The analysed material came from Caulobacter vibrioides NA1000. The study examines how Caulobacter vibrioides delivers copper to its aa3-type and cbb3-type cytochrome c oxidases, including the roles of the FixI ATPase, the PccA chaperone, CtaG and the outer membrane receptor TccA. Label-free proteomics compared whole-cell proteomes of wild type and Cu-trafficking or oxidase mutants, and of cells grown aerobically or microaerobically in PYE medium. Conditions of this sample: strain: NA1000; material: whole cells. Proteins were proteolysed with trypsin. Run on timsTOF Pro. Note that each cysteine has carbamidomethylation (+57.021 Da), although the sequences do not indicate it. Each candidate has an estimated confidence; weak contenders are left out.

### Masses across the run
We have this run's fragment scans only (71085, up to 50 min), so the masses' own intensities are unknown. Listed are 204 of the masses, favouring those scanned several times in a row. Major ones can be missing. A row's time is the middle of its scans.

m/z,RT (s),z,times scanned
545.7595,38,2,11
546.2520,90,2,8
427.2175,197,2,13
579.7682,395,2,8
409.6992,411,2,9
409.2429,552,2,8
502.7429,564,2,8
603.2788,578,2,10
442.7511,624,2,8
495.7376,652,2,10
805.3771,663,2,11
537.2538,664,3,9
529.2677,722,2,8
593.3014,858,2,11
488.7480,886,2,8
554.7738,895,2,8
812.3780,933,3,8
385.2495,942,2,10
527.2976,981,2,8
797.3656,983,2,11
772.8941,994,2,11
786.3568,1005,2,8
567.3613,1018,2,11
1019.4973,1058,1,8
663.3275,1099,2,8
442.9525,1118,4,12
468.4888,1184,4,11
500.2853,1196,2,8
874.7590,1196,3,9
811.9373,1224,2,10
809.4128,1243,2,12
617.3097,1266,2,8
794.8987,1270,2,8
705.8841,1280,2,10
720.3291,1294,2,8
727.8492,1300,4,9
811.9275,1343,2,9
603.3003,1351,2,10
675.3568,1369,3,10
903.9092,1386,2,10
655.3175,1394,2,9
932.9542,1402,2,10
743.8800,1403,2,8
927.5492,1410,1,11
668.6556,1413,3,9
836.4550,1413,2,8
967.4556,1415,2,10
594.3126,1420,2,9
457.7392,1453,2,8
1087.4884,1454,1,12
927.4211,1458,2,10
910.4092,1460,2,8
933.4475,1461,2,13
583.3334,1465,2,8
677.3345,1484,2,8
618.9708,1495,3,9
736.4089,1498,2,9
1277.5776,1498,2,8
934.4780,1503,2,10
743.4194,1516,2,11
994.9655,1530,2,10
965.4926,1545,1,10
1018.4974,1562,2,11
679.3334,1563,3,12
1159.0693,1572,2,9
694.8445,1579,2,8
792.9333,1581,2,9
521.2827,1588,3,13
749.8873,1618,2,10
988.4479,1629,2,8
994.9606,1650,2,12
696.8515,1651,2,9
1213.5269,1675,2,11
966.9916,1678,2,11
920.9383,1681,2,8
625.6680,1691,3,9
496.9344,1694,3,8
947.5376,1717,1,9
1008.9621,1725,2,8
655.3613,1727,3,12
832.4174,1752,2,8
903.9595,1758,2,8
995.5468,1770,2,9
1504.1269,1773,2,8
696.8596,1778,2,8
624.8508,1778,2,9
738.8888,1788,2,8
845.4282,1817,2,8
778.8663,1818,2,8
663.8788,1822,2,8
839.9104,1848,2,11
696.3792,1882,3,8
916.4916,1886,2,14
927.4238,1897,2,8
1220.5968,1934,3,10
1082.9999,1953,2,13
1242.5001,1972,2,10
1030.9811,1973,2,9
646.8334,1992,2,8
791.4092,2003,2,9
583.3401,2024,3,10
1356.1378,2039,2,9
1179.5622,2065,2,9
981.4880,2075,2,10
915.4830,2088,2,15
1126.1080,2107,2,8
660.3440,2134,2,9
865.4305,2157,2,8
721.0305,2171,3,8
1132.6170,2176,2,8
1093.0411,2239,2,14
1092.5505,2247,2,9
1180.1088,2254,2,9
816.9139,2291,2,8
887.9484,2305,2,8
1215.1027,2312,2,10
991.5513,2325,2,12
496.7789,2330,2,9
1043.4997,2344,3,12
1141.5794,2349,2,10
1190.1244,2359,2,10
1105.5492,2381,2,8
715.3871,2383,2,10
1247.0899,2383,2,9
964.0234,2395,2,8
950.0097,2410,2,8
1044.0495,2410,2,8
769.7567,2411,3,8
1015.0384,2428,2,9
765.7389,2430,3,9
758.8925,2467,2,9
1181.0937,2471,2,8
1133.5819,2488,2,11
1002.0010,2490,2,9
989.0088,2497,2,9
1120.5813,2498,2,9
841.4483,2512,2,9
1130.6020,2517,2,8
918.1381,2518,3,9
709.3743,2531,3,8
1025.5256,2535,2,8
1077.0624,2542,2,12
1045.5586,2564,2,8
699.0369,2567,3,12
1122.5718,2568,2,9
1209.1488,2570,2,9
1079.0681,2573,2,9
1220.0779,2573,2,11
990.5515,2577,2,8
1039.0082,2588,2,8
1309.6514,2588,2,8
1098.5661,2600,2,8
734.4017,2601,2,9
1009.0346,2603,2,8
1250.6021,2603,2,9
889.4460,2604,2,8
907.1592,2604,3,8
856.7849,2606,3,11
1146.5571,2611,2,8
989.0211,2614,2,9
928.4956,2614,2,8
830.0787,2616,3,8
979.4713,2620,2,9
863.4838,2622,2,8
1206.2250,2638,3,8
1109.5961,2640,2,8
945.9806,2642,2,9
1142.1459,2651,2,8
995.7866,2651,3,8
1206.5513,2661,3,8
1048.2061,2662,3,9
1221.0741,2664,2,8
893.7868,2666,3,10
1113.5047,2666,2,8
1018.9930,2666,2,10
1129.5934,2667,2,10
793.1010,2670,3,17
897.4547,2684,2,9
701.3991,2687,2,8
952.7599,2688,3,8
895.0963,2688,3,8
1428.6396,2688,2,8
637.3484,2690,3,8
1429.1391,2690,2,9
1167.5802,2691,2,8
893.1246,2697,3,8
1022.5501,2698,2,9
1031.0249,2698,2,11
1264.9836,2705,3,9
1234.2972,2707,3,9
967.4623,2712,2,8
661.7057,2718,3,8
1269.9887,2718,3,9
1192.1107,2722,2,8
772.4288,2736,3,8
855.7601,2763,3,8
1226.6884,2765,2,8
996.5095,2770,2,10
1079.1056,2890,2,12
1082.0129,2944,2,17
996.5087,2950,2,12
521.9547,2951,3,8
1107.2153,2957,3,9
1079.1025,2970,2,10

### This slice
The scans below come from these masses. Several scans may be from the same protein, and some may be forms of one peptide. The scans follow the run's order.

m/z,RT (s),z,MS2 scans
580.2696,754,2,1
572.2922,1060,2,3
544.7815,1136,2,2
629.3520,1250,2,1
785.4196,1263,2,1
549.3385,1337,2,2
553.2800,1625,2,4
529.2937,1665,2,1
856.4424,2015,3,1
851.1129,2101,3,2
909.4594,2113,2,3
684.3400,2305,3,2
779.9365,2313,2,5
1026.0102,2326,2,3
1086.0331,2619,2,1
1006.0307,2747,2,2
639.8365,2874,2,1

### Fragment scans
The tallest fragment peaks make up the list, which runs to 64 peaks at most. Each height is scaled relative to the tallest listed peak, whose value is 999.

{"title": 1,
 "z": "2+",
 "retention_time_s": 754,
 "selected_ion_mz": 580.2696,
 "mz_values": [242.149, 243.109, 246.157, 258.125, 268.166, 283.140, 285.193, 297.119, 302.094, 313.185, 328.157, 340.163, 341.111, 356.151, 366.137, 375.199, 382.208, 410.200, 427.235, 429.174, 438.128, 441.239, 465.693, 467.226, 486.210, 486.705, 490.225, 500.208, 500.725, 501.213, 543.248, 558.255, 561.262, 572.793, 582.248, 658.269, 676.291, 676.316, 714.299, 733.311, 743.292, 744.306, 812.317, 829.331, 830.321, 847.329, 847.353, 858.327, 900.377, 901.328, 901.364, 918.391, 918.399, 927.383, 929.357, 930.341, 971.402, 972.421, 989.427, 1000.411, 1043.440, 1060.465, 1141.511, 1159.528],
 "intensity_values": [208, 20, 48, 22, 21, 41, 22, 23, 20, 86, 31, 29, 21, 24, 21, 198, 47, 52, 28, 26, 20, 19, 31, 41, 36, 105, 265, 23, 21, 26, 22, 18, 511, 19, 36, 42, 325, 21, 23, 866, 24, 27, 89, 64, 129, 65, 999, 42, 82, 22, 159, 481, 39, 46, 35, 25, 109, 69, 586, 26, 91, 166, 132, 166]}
Best match: VAAANGDADEAR
Conf.: 99%
From: HemY domain membrane protein (CCNA_00073, A0A0H3C3P8)
Marked peaks: b3 = 242.149 | internal ANG = 243.109 | y2 = 246.157 | a4 = 285.193 | b4 = 313.185 | y3 = 375.199 | b5-NH3 = 410.200 | b6-NH3 = 467.226 | y10-H2O^2+ = 486.210 | y10-NH3^2+ = 486.705 | y4 = 490.225 | y5-H2O = 543.248 | y5 = 561.262 | b7-NH3 = 582.248 | y6 = 676.291 | y7 = 733.311 | y8-NH3 = 830.321 | y8 = 847.353 | y9-H2O = 900.377 | y9-NH3 = 901.364 | y9 = 918.391 | y10 = 989.427 | y11-NH3 = 1043.440 | y11 = 1060.465 | precursor = 1159.528

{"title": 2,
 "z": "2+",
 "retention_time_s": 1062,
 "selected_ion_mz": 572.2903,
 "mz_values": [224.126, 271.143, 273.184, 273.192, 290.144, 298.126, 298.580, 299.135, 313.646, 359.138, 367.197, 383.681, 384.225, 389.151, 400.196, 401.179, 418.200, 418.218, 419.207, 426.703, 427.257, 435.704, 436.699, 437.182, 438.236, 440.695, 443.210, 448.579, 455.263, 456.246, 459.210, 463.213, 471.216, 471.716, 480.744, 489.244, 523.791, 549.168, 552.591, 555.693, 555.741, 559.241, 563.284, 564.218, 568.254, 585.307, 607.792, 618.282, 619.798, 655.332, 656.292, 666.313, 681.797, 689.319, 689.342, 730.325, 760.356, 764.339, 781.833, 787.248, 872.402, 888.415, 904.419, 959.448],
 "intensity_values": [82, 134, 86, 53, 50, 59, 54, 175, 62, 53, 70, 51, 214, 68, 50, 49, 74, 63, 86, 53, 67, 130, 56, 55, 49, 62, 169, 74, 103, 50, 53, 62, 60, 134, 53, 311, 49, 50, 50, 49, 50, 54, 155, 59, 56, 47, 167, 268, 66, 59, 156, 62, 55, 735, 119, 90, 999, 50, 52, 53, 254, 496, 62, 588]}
Best match: LAAQAAEAAGDR
Conf.: 99%
From: HemY domain membrane protein (CCNA_00073, A0A0H3C3P8)
Marked peaks: y2 = 290.144 | b4-NH3 = 367.197 | b4 = 384.225 | y4-H2O = 400.196 | y4-NH3 = 401.179 | y4 = 418.200 | y9-H2O^2+ = 435.704 | b5-NH3 = 438.236 | b5 = 455.263 | y10-NH3^2+ = 471.716 | y5 = 489.244 | precursor-H2O^2+ = 563.284 | y6 = 618.282 | b7 = 655.332 | y7 = 689.319 | y8 = 760.356 | y9 = 888.415 | y10 = 959.448

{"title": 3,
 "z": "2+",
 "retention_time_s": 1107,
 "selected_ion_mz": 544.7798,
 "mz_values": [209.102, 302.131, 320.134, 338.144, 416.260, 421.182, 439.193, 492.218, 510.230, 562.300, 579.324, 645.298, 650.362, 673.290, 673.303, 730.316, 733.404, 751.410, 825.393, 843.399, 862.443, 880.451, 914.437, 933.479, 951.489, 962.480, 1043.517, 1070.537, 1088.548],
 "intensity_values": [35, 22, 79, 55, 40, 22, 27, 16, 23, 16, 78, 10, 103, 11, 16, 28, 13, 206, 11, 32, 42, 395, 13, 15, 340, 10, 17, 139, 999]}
Best match: HAETAYGLAR
Conf.: 99%
From: HemY domain membrane protein (CCNA_00073, A0A0H3C3P8)
Marked peaks: b2 = 209.102 | b3-H2O = 320.134 | b3 = 338.144 | y4 = 416.260 | b4-H2O = 421.182 | b4 = 439.193 | b5-H2O = 492.218 | b5 = 510.230 | y5-NH3 = 562.300 | y5 = 579.324 | a6 = 645.298 | y6 = 650.362 | b6 = 673.290 | b7 = 730.316 | y7-H2O = 733.404 | y7 = 751.410 | b8-H2O = 825.393 | b8 = 843.399 | y8-H2O = 862.443 | y8 = 880.451 | b9 = 914.437 | y9-H2O = 933.479 | y9 = 951.489 | precursor = 1088.548

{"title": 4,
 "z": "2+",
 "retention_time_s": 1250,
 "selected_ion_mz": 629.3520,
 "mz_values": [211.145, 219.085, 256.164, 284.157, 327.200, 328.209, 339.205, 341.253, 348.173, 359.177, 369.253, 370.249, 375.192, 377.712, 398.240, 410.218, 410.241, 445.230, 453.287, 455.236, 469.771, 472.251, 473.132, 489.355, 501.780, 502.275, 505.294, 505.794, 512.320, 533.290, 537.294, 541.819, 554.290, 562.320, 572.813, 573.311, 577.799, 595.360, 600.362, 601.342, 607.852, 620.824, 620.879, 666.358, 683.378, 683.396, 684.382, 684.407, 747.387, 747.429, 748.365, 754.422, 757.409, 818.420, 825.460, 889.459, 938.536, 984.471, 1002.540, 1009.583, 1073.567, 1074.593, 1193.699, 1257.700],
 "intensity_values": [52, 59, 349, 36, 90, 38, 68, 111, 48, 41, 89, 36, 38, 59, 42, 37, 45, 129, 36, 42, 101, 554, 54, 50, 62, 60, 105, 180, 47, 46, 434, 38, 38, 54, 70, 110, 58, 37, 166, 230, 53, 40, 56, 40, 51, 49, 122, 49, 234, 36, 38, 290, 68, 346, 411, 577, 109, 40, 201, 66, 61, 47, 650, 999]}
Best match: LAALAAM[Oxidation]KPEAR
Conf.: 99%
From: HemY domain membrane protein (CCNA_00073, A0A0H3C3P8)
Marked peaks: b3 = 256.164 | internal AALA = 327.200 | a4 = 341.253 | b4 = 369.253 | y3 = 375.192 | y8^2+ = 445.230 | y4 = 472.251 | y9^2+ = 501.780 | y10-CH4SO^2+ = 505.294 | b11-H2O^2+ = 533.290 | y10^2+ = 537.294 | y11^2+ = 572.813 | y6 = 747.387 | y7-CH4SO = 754.422 | y7 = 818.420 | y8-CH4SO = 825.460 | y8 = 889.459 | y9-CH4SO = 938.536 | y9 = 1002.540 | y10-CH4SO = 1009.583 | y10 = 1073.567 | precursor = 1257.700

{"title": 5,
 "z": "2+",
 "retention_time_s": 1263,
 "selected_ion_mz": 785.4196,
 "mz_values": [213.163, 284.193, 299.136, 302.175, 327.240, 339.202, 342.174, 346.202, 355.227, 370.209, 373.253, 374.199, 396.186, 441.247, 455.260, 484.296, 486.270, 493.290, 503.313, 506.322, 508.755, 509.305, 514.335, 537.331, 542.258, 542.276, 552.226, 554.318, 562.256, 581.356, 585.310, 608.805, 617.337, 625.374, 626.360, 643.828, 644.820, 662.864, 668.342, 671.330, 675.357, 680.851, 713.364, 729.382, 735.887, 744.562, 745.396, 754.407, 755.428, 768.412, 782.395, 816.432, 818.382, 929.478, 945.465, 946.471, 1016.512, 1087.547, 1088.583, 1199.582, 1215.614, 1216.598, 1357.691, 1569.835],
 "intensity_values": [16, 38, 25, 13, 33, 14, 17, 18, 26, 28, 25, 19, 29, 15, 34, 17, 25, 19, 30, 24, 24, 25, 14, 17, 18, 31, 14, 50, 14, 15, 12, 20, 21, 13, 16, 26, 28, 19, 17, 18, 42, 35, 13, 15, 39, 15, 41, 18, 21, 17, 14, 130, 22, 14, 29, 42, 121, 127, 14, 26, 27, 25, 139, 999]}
Best match: VLAAQAAEAAGDRGAAK
Conf.: 99%
From: HemY domain membrane protein (CCNA_00073, A0A0H3C3P8)
Marked peaks: b2 = 213.163 | b3 = 284.193 | internal AAQA = 342.174 | y4 = 346.202 | y11^2+ = 508.755 | y6 = 617.337 | b7 = 625.374 | y14^2+ = 643.828 | b15-NH3^2+ = 668.342 | y16^2+ = 735.887 | y8 = 745.396 | b8 = 754.407 | y9 = 816.432 | y10 = 945.465 | y11 = 1016.512 | y12 = 1087.547 | y13 = 1215.614 | y15 = 1357.691 | precursor = 1569.835

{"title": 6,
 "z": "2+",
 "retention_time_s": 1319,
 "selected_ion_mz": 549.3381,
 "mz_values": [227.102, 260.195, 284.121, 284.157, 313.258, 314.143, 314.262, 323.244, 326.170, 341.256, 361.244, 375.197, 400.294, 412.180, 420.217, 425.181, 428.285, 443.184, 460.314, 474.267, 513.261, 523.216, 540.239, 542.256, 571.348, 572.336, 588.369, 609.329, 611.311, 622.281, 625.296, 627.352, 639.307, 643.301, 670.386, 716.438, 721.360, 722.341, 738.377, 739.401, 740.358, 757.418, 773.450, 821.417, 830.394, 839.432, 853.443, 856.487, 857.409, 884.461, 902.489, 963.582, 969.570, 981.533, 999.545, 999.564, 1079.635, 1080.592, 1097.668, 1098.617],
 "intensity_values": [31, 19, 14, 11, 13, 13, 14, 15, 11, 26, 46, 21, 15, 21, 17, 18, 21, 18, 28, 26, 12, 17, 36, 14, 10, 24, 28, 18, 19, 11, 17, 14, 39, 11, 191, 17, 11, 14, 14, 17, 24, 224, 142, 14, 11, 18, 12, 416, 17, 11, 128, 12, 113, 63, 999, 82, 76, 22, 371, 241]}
Best match: KIVSPVVAER
Conf.: 99%
From: HemY domain membrane protein (CCNA_00073, A0A0H3C3P8)
Marked peaks: a3 = 313.258 | b3-H2O = 323.244 | b3 = 341.256 | y3 = 375.197 | a4 = 400.294 | b4 = 428.285 | y4 = 474.267 | y6 = 670.386 | y7-H2O = 739.401 | y7 = 757.418 | y8 = 856.487 | y9 = 969.570 | precursor = 1097.668
Apparently also in the isolation window: VPEGQQVTLK/2 at m/z 549.81, with y2 = 260.195 | b3 = 326.170 | y3 = 361.244 | y4 = 460.314 | y5 = 588.369 | b6 = 639.307 | b7 = 738.377 | y7 = 773.450 | y8 = 902.489 | y9 = 999.545

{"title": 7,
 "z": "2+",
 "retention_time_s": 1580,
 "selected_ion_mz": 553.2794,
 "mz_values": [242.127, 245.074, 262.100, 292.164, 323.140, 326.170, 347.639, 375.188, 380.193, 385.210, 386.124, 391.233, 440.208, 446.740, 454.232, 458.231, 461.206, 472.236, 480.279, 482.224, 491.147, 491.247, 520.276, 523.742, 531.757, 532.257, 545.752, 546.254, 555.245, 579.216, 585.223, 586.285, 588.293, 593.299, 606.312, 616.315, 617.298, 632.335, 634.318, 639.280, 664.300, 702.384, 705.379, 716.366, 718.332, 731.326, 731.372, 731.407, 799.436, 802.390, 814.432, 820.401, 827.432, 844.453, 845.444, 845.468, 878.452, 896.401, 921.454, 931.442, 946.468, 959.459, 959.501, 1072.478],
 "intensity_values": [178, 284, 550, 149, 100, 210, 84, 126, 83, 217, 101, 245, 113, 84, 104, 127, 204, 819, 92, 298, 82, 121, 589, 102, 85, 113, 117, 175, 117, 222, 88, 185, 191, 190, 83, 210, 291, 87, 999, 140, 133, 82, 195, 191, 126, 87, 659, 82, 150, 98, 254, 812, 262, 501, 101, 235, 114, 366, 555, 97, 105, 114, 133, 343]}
Best match: YKVENPIDQ
Conf.: 99%
From: Membrane protein insertase YidC (yidC, B8H1E8)
Marked peaks: y2-NH3 = 245.074 | y2 = 262.100 | b2 = 292.164 | internal PID = 326.170 | y3 = 375.188 | b3 = 391.233 | y4-H2O = 454.232 | y4 = 472.236 | b4 = 520.276 | y5 = 586.285 | b5-NH3 = 617.298 | b5 = 634.318 | b6 = 731.372 | b7-NH3 = 827.432 | b7 = 844.453

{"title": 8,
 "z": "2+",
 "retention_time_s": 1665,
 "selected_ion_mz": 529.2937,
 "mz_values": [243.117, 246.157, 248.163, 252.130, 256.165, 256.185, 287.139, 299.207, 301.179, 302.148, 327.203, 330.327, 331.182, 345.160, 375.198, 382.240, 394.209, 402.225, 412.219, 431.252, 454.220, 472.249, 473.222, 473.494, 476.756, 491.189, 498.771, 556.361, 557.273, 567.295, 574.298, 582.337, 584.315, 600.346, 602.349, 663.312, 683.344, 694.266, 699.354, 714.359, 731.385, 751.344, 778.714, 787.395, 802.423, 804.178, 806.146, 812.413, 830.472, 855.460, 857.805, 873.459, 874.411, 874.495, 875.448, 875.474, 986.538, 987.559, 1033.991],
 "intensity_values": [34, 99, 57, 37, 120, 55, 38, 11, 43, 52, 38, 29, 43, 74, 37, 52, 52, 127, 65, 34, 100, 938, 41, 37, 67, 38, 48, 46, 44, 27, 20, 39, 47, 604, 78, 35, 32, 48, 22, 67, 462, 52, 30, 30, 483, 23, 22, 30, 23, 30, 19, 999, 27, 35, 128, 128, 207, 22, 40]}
Against scan 4, this peptide measures about 200.12 Da lighter. Shared peaks include scan 4's y3 and y4. Shifted by that mass: scan 4's y9 to 802.423 (y7 here), y10 to 873.459 (y8 here).
Best match: ALAAMKPEAR
Conf.: 99%
From: HemY domain membrane protein (CCNA_00073, A0A0H3C3P8)
Marked peaks: y2 = 246.157 | b3 = 256.165 | a4 = 299.207 | b4 = 327.203 | y3 = 375.198 | y4 = 472.249 | y5-H2O = 582.337 | y5 = 600.346 | y6-NH3 = 714.359 | y6 = 731.385 | y7 = 802.423 | y8 = 873.459 | y9 = 986.538

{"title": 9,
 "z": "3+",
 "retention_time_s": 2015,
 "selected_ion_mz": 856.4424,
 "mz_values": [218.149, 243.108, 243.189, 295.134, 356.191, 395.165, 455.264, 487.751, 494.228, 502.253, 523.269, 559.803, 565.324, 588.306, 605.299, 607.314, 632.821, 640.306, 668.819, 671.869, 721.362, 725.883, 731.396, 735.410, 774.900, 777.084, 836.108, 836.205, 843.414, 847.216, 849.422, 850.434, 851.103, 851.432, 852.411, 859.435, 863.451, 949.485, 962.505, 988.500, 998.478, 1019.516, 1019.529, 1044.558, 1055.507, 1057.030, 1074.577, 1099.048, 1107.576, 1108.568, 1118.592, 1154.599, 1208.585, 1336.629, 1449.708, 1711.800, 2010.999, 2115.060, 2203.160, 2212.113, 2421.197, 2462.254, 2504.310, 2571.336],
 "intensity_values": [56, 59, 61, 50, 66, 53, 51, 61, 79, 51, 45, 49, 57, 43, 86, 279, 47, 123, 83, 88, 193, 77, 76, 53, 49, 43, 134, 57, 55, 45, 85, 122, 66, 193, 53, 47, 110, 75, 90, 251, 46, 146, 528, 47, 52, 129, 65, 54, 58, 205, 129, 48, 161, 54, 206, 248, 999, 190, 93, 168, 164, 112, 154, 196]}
Best match: NQIVHEGAIGVLGATDEQKLEM[Oxidation]AK
Conf.: 99%
From: Membrane protein insertase YidC (yidC, B8H1E8)
Marked peaks: y2 = 218.149 | b2 = 243.108 | b3 = 356.191 | internal HEGA = 395.165 | b4 = 455.264 | y8-H2O^2+ = 487.751 | y4 = 494.228 | b11^2+ = 559.803 | y5 = 607.314 | y11^2+ = 640.306 | y12^2+ = 668.819 | b14-NH3^2+ = 671.869 | b6 = 721.362 | y6 = 735.410 | y14^2+ = 774.900 | b8 = 849.422 | precursor-H2O^3+ = 850.434 | y16-NH3^2+ = 851.432 | y7 = 863.451 | b9 = 962.505 | y19^2+ = 988.500 | b10 = 1019.529 | y20^2+ = 1057.030 | b11 = 1118.592 | y22-NH3^2+ = 1154.599 | y10 = 1208.585 | y12 = 1336.629 | y13 = 1449.708 | b21 = 2203.160 | y21 = 2212.113 | b23 = 2421.197

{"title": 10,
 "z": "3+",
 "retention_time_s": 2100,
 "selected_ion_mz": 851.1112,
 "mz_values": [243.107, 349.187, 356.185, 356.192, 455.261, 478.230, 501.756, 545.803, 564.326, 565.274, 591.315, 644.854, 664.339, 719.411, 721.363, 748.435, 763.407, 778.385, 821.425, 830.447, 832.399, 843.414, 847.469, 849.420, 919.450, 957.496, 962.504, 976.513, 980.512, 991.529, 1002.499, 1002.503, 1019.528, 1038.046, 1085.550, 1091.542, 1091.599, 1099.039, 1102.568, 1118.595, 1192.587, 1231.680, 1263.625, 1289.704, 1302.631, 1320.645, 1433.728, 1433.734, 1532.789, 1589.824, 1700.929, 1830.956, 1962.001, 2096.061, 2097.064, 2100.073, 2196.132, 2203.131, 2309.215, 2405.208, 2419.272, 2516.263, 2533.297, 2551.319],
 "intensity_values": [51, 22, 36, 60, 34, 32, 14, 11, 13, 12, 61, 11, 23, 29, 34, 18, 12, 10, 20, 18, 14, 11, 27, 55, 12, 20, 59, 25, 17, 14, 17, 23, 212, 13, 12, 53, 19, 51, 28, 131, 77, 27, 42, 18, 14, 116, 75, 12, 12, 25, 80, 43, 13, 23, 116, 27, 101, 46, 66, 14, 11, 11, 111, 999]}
Compared with scan 9, the neutral mass is about 15.99 Da lighter. The peaks in common include that scan's b3, b4, b6, b8, b9, b10, b11 and b21. Shifted by that mass: that scan's b23 to 2405.208, y4 to 478.230, y5 to 591.315, y6 to 719.411, y7 to 847.469.
Best match: NQIVHEGAIGVLGATDEQKLEMAK
Conf.: 99%
From: Membrane protein insertase YidC (yidC, B8H1E8)
Marked peaks: b2 = 243.107 | y3 = 349.187 | b3 = 356.192 | b4 = 455.261 | y4 = 478.230 | b10-NH3^2+ = 501.756 | y5 = 591.315 | b13^2+ = 644.854 | y6 = 719.411 | b6 = 721.363 | b7 = 778.385 | a8 = 821.425 | y7-NH3 = 830.447 | b8-NH3 = 832.399 | y7 = 847.469 | b8 = 849.420 | b9 = 962.504 | y8 = 976.513 | y19^2+ = 980.512 | a10 = 991.529 | b10-NH3 = 1002.499 | b10 = 1019.528 | y9 = 1091.542 | b11 = 1118.595 | y10 = 1192.587 | b12 = 1231.680 | y11 = 1263.625 | y12-H2O = 1302.631 | y12 = 1320.645 | y13 = 1433.728 | y14 = 1532.789 | y15 = 1589.824 | y18 = 1830.956 | y20 = 2097.064 | y21 = 2196.132 | b21 = 2203.131 | y22 = 2309.215 | b23 = 2405.208 | y23-H2O = 2419.272 | precursor = 2551.319

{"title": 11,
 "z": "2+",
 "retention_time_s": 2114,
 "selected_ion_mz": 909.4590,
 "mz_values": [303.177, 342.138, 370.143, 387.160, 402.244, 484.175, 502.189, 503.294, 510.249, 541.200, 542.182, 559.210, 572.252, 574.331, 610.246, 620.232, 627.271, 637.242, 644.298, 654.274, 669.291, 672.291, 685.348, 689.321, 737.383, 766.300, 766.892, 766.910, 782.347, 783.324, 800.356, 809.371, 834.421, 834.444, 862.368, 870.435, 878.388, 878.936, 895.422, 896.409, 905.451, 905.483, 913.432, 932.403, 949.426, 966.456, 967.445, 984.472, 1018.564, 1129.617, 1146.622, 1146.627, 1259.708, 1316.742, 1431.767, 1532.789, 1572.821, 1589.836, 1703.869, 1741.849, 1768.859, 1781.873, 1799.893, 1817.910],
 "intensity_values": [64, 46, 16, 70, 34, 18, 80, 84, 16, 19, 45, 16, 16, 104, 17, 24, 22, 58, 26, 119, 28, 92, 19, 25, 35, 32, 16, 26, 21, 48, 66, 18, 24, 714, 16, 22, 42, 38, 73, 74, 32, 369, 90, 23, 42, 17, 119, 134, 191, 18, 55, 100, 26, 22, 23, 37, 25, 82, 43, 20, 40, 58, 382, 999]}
Best match: NNGTN[Deamidated]GLQLAPYATVQR
Conf.: 99%
From: Membrane protein insertase YidC (yidC, B8H1E8)
Marked peaks: y2 = 303.177 | b4 = 387.160 | y3 = 402.244 | b5-H2O = 484.175 | b5 = 502.189 | y4 = 503.294 | b6-H2O = 541.200 | b6-NH3 = 542.182 | b6 = 559.210 | y5 = 574.331 | a7 = 644.298 | b7-H2O = 654.274 | b7 = 672.291 | y6 = 737.383 | y14^2+ = 766.910 | b8-H2O = 782.347 | b8-NH3 = 783.324 | b8 = 800.356 | y7 = 834.444 | b9-H2O = 895.422 | b9-NH3 = 896.409 | y8 = 905.483 | b9 = 913.432 | b10-H2O = 966.456 | b10-NH3 = 967.445 | b10 = 984.472 | y9 = 1018.564 | y10-NH3 = 1129.617 | y10 = 1146.627 | y11 = 1259.708 | y12 = 1316.742 | y13 = 1431.767 | y14 = 1532.789 | y15-NH3 = 1572.821 | y15 = 1589.836 | y16 = 1703.869 | precursor = 1817.910

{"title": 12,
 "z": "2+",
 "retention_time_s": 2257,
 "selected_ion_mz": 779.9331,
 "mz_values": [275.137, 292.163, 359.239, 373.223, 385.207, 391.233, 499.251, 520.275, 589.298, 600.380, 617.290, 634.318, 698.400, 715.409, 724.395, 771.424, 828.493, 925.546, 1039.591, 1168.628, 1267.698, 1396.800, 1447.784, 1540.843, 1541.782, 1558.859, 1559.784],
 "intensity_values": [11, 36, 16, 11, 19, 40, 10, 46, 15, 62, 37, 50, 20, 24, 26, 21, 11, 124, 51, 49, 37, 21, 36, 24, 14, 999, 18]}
Compared with scan 7, this peptide measures about 453.31 Da heavier. Shared peaks include that scan's b2, b3, b4 and b5. Shifted by that mass: scan 7's y2 to 715.409 (y6 here), y3 to 828.493 (y7 here), y4 to 925.546 (y8 here), y5 to 1039.591 (y9 here).
Best match: YKVENPIDQIIAR
Conf.: 99%
From: Membrane protein insertase YidC (yidC, B8H1E8)
Marked peaks: b2-NH3 = 275.137 | b2 = 292.163 | y3 = 359.239 | b3-H2O = 373.223 | b3 = 391.233 | b4 = 520.275 | y5 = 600.380 | b5-NH3 = 617.290 | b5 = 634.318 | y12^2+ = 698.400 | y6 = 715.409 | precursor-NH3^2+ = 771.424 | y7 = 828.493 | y8 = 925.546 | y9 = 1039.591 | y10 = 1168.628 | y11 = 1267.698 | precursor = 1558.859

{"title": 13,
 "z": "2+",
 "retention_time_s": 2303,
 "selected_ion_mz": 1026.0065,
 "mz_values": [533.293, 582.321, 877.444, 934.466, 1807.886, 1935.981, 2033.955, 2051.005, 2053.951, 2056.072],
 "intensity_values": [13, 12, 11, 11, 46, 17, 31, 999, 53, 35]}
Best match: DKPLQSFDSVGGWTGITDK
Conf.: 90%
From: Membrane protein insertase YidC (yidC, B8H1E8)
Marked peaks: y5 = 533.293 | b5 = 582.321 | y8 = 877.444 | y9 = 934.466 | y17 = 1807.886 | y18 = 1935.981 | precursor = 2051.005

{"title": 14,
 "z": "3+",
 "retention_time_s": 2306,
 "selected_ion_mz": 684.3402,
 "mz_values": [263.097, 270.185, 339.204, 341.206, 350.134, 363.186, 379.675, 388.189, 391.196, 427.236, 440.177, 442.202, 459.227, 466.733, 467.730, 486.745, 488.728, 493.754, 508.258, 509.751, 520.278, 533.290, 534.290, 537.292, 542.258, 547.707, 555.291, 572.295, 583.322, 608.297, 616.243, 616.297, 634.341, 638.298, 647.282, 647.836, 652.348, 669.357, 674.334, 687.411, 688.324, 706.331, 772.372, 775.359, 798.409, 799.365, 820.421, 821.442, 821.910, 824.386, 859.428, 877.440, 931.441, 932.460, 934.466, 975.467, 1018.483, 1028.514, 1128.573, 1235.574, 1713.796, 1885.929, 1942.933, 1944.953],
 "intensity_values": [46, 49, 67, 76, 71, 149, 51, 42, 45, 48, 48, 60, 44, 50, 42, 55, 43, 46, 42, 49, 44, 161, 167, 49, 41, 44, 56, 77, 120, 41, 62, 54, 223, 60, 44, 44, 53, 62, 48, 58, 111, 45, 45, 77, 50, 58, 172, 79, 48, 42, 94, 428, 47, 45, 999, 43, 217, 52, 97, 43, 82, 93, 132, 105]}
Same neutral mass as scan 13, at another charge and at about the same time. Recurring here: scan 13's y5, y8 and y9.
Best match: DKPLQSFDSVGGWTGITDK
Conf.: 99%
From: Membrane protein insertase YidC (yidC, B8H1E8)
Marked peaks: internal PLQ = 339.204 | internal SFD = 350.134 | y3 = 363.186 | y9-NH3^2+ = 459.227 | y9^2+ = 467.730 | y10-H2O^2+ = 508.258 | b9^2+ = 509.751 | y5 = 533.290 | b12^2+ = 616.297 | y6 = 634.341 | b6 = 669.357 | internal PLQSFD = 688.324 | b7-H2O = 798.409 | y15^2+ = 799.365 | y7 = 820.421 | y8-H2O = 859.428 | y8 = 877.440 | b8 = 931.441 | y9 = 934.466 | b9 = 1018.483 | y12 = 1235.574

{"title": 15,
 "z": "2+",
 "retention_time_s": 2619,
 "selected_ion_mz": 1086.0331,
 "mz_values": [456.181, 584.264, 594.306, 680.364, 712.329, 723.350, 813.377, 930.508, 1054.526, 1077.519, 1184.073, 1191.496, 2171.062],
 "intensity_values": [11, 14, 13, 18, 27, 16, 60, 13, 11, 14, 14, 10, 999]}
Best match: KYEYGATPAPAIWEFWNK
Conf.: 80%
Competing matches: KYEFGSTPAPAIWEFWNK, probability 10%
From: Membrane protein insertase YidC (yidC, B8H1E8), if the peptide is right
Marked peaks, taking the likeliest candidate: b4 = 584.264 | y4 = 594.306 | b6 = 712.329 | y5 = 723.350 | b7 = 813.377 | precursor-NH3^2+ = 1077.519 | precursor = 2171.062

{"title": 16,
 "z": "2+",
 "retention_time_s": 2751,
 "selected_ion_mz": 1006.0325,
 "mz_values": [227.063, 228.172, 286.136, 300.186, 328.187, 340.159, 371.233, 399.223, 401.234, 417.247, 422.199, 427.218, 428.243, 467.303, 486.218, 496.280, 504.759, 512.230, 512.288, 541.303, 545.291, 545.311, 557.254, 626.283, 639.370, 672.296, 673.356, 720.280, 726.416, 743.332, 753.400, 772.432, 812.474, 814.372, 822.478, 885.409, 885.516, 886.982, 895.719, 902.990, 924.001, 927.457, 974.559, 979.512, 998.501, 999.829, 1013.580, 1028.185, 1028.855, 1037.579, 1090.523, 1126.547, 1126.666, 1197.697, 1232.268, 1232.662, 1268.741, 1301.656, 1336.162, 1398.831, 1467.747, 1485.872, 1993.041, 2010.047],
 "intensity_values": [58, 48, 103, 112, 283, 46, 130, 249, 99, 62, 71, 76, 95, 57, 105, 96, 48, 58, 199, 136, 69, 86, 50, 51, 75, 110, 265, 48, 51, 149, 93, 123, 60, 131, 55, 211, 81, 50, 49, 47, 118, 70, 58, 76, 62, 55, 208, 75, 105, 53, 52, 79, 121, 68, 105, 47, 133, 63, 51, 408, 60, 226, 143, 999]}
Best match: LEAGDWAAALQLVQGALER
Conf.: 99%
From: HemY domain membrane protein (CCNA_00073, A0A0H3C3P8)
Marked peaks: y3 = 417.247 | b5 = 486.218 | y5 = 545.311 | b6 = 672.296 | y6 = 673.356 | b7 = 743.332 | y7 = 772.432 | b8 = 814.372 | b9 = 885.409 | y8 = 885.516 | b10 = 998.501 | y9 = 1013.580 | b11 = 1126.547 | y10 = 1126.666 | y11 = 1197.697 | y12 = 1268.741
Apparently also in the isolation window: LDVAPISEIVDVVAADTFTRPIYAGNALETVQSSDSKK/4 at m/z 1005.77, with b3 = 328.187 | b4 = 399.223 | b5 = 496.280 | y9 = 979.512

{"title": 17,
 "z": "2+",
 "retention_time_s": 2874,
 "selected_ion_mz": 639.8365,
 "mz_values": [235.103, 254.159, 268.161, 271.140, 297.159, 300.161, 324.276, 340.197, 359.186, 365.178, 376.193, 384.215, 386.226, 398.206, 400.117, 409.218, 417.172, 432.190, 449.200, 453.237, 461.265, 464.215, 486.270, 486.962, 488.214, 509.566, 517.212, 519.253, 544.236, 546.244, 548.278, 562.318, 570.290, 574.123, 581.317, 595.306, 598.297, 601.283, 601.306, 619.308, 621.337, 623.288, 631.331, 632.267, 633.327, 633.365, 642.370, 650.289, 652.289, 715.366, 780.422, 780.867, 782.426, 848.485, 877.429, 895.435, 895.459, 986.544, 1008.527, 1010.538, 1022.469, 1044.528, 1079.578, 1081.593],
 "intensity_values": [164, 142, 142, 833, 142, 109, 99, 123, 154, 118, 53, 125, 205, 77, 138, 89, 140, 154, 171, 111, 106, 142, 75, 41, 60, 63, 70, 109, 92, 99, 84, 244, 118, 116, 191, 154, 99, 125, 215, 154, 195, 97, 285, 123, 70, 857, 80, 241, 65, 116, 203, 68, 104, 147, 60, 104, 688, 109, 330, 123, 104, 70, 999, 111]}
Best match: AQALDFATQSVK
Conf.: 99%
From: HemY domain membrane protein (CCNA_00073, A0A0H3C3P8)
Marked peaks: b3 = 271.140 | y4 = 461.265 | y5 = 562.318 | y11-H2O^2+ = 595.306 | precursor-NH3^2+ = 631.331 | y6 = 633.365 | y7 = 780.422 | y8-H2O = 877.429 | y8 = 895.459 | y9 = 1008.527 | y10 = 1079.578

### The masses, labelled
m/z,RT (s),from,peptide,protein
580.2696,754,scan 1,VAAANGDADEAR,HemY domain membrane protein (A0A0H3C3P8)
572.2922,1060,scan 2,LAAQAAEAAGDR,HemY domain membrane protein (A0A0H3C3P8)
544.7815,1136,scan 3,HAETAYGLAR,HemY domain membrane protein (A0A0H3C3P8)
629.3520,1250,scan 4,LAALAAM[Oxidation]KPEAR,HemY domain membrane protein (A0A0H3C3P8)
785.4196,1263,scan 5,VLAAQAAEAAGDRGAAK,HemY domain membrane protein (A0A0H3C3P8)
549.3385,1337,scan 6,KIVSPVVAER,HemY domain membrane protein (A0A0H3C3P8)
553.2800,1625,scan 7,YKVENPIDQ,yidC
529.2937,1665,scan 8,ALAAMKPEAR,HemY domain membrane protein (A0A0H3C3P8)
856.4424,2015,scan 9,NQIVHEGAIGVLGATDEQKLEM[Oxidation]AK,yidC
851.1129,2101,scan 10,NQIVHEGAIGVLGATDEQKLEMAK,yidC
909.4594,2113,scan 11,NNGTN[Deamidated]GLQLAPYATVQR,yidC
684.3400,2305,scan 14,DKPLQSFDSVGGWTGITDK,yidC
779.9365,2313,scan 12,YKVENPIDQIIAR,yidC
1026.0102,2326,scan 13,DKPLQSFDSVGGWTGITDK,yidC
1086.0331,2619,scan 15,KYEYGATPAPAIWEFWNK (uncertain),"yidC, if the peptide is right"
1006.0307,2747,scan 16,LEAGDWAAALQLVQGALER,HemY domain membrane protein (A0A0H3C3P8)
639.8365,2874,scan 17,AQALDFATQSVK,HemY domain membrane protein (A0A0H3C3P8)

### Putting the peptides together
- Scans 1, 2, 3, 4, 5, 6, 8, 16 and 17: 9 peptides of HemY domain membrane protein (CCNA_00073, A0A0H3C3P8). These scans cover residues 123-139, 175-184, 198-226, 249-260, 321-332 and 374-385 of its 511 residues.
- Scans 7, 9, 10, 11, 12, 13 and 14: 5 peptides of Membrane protein insertase YidC (yidC, B8H1E8). These scans cover residues 195-211, 221-244, 251-269 and 594-606 of its 615 residues. Scan 15 may belong here too.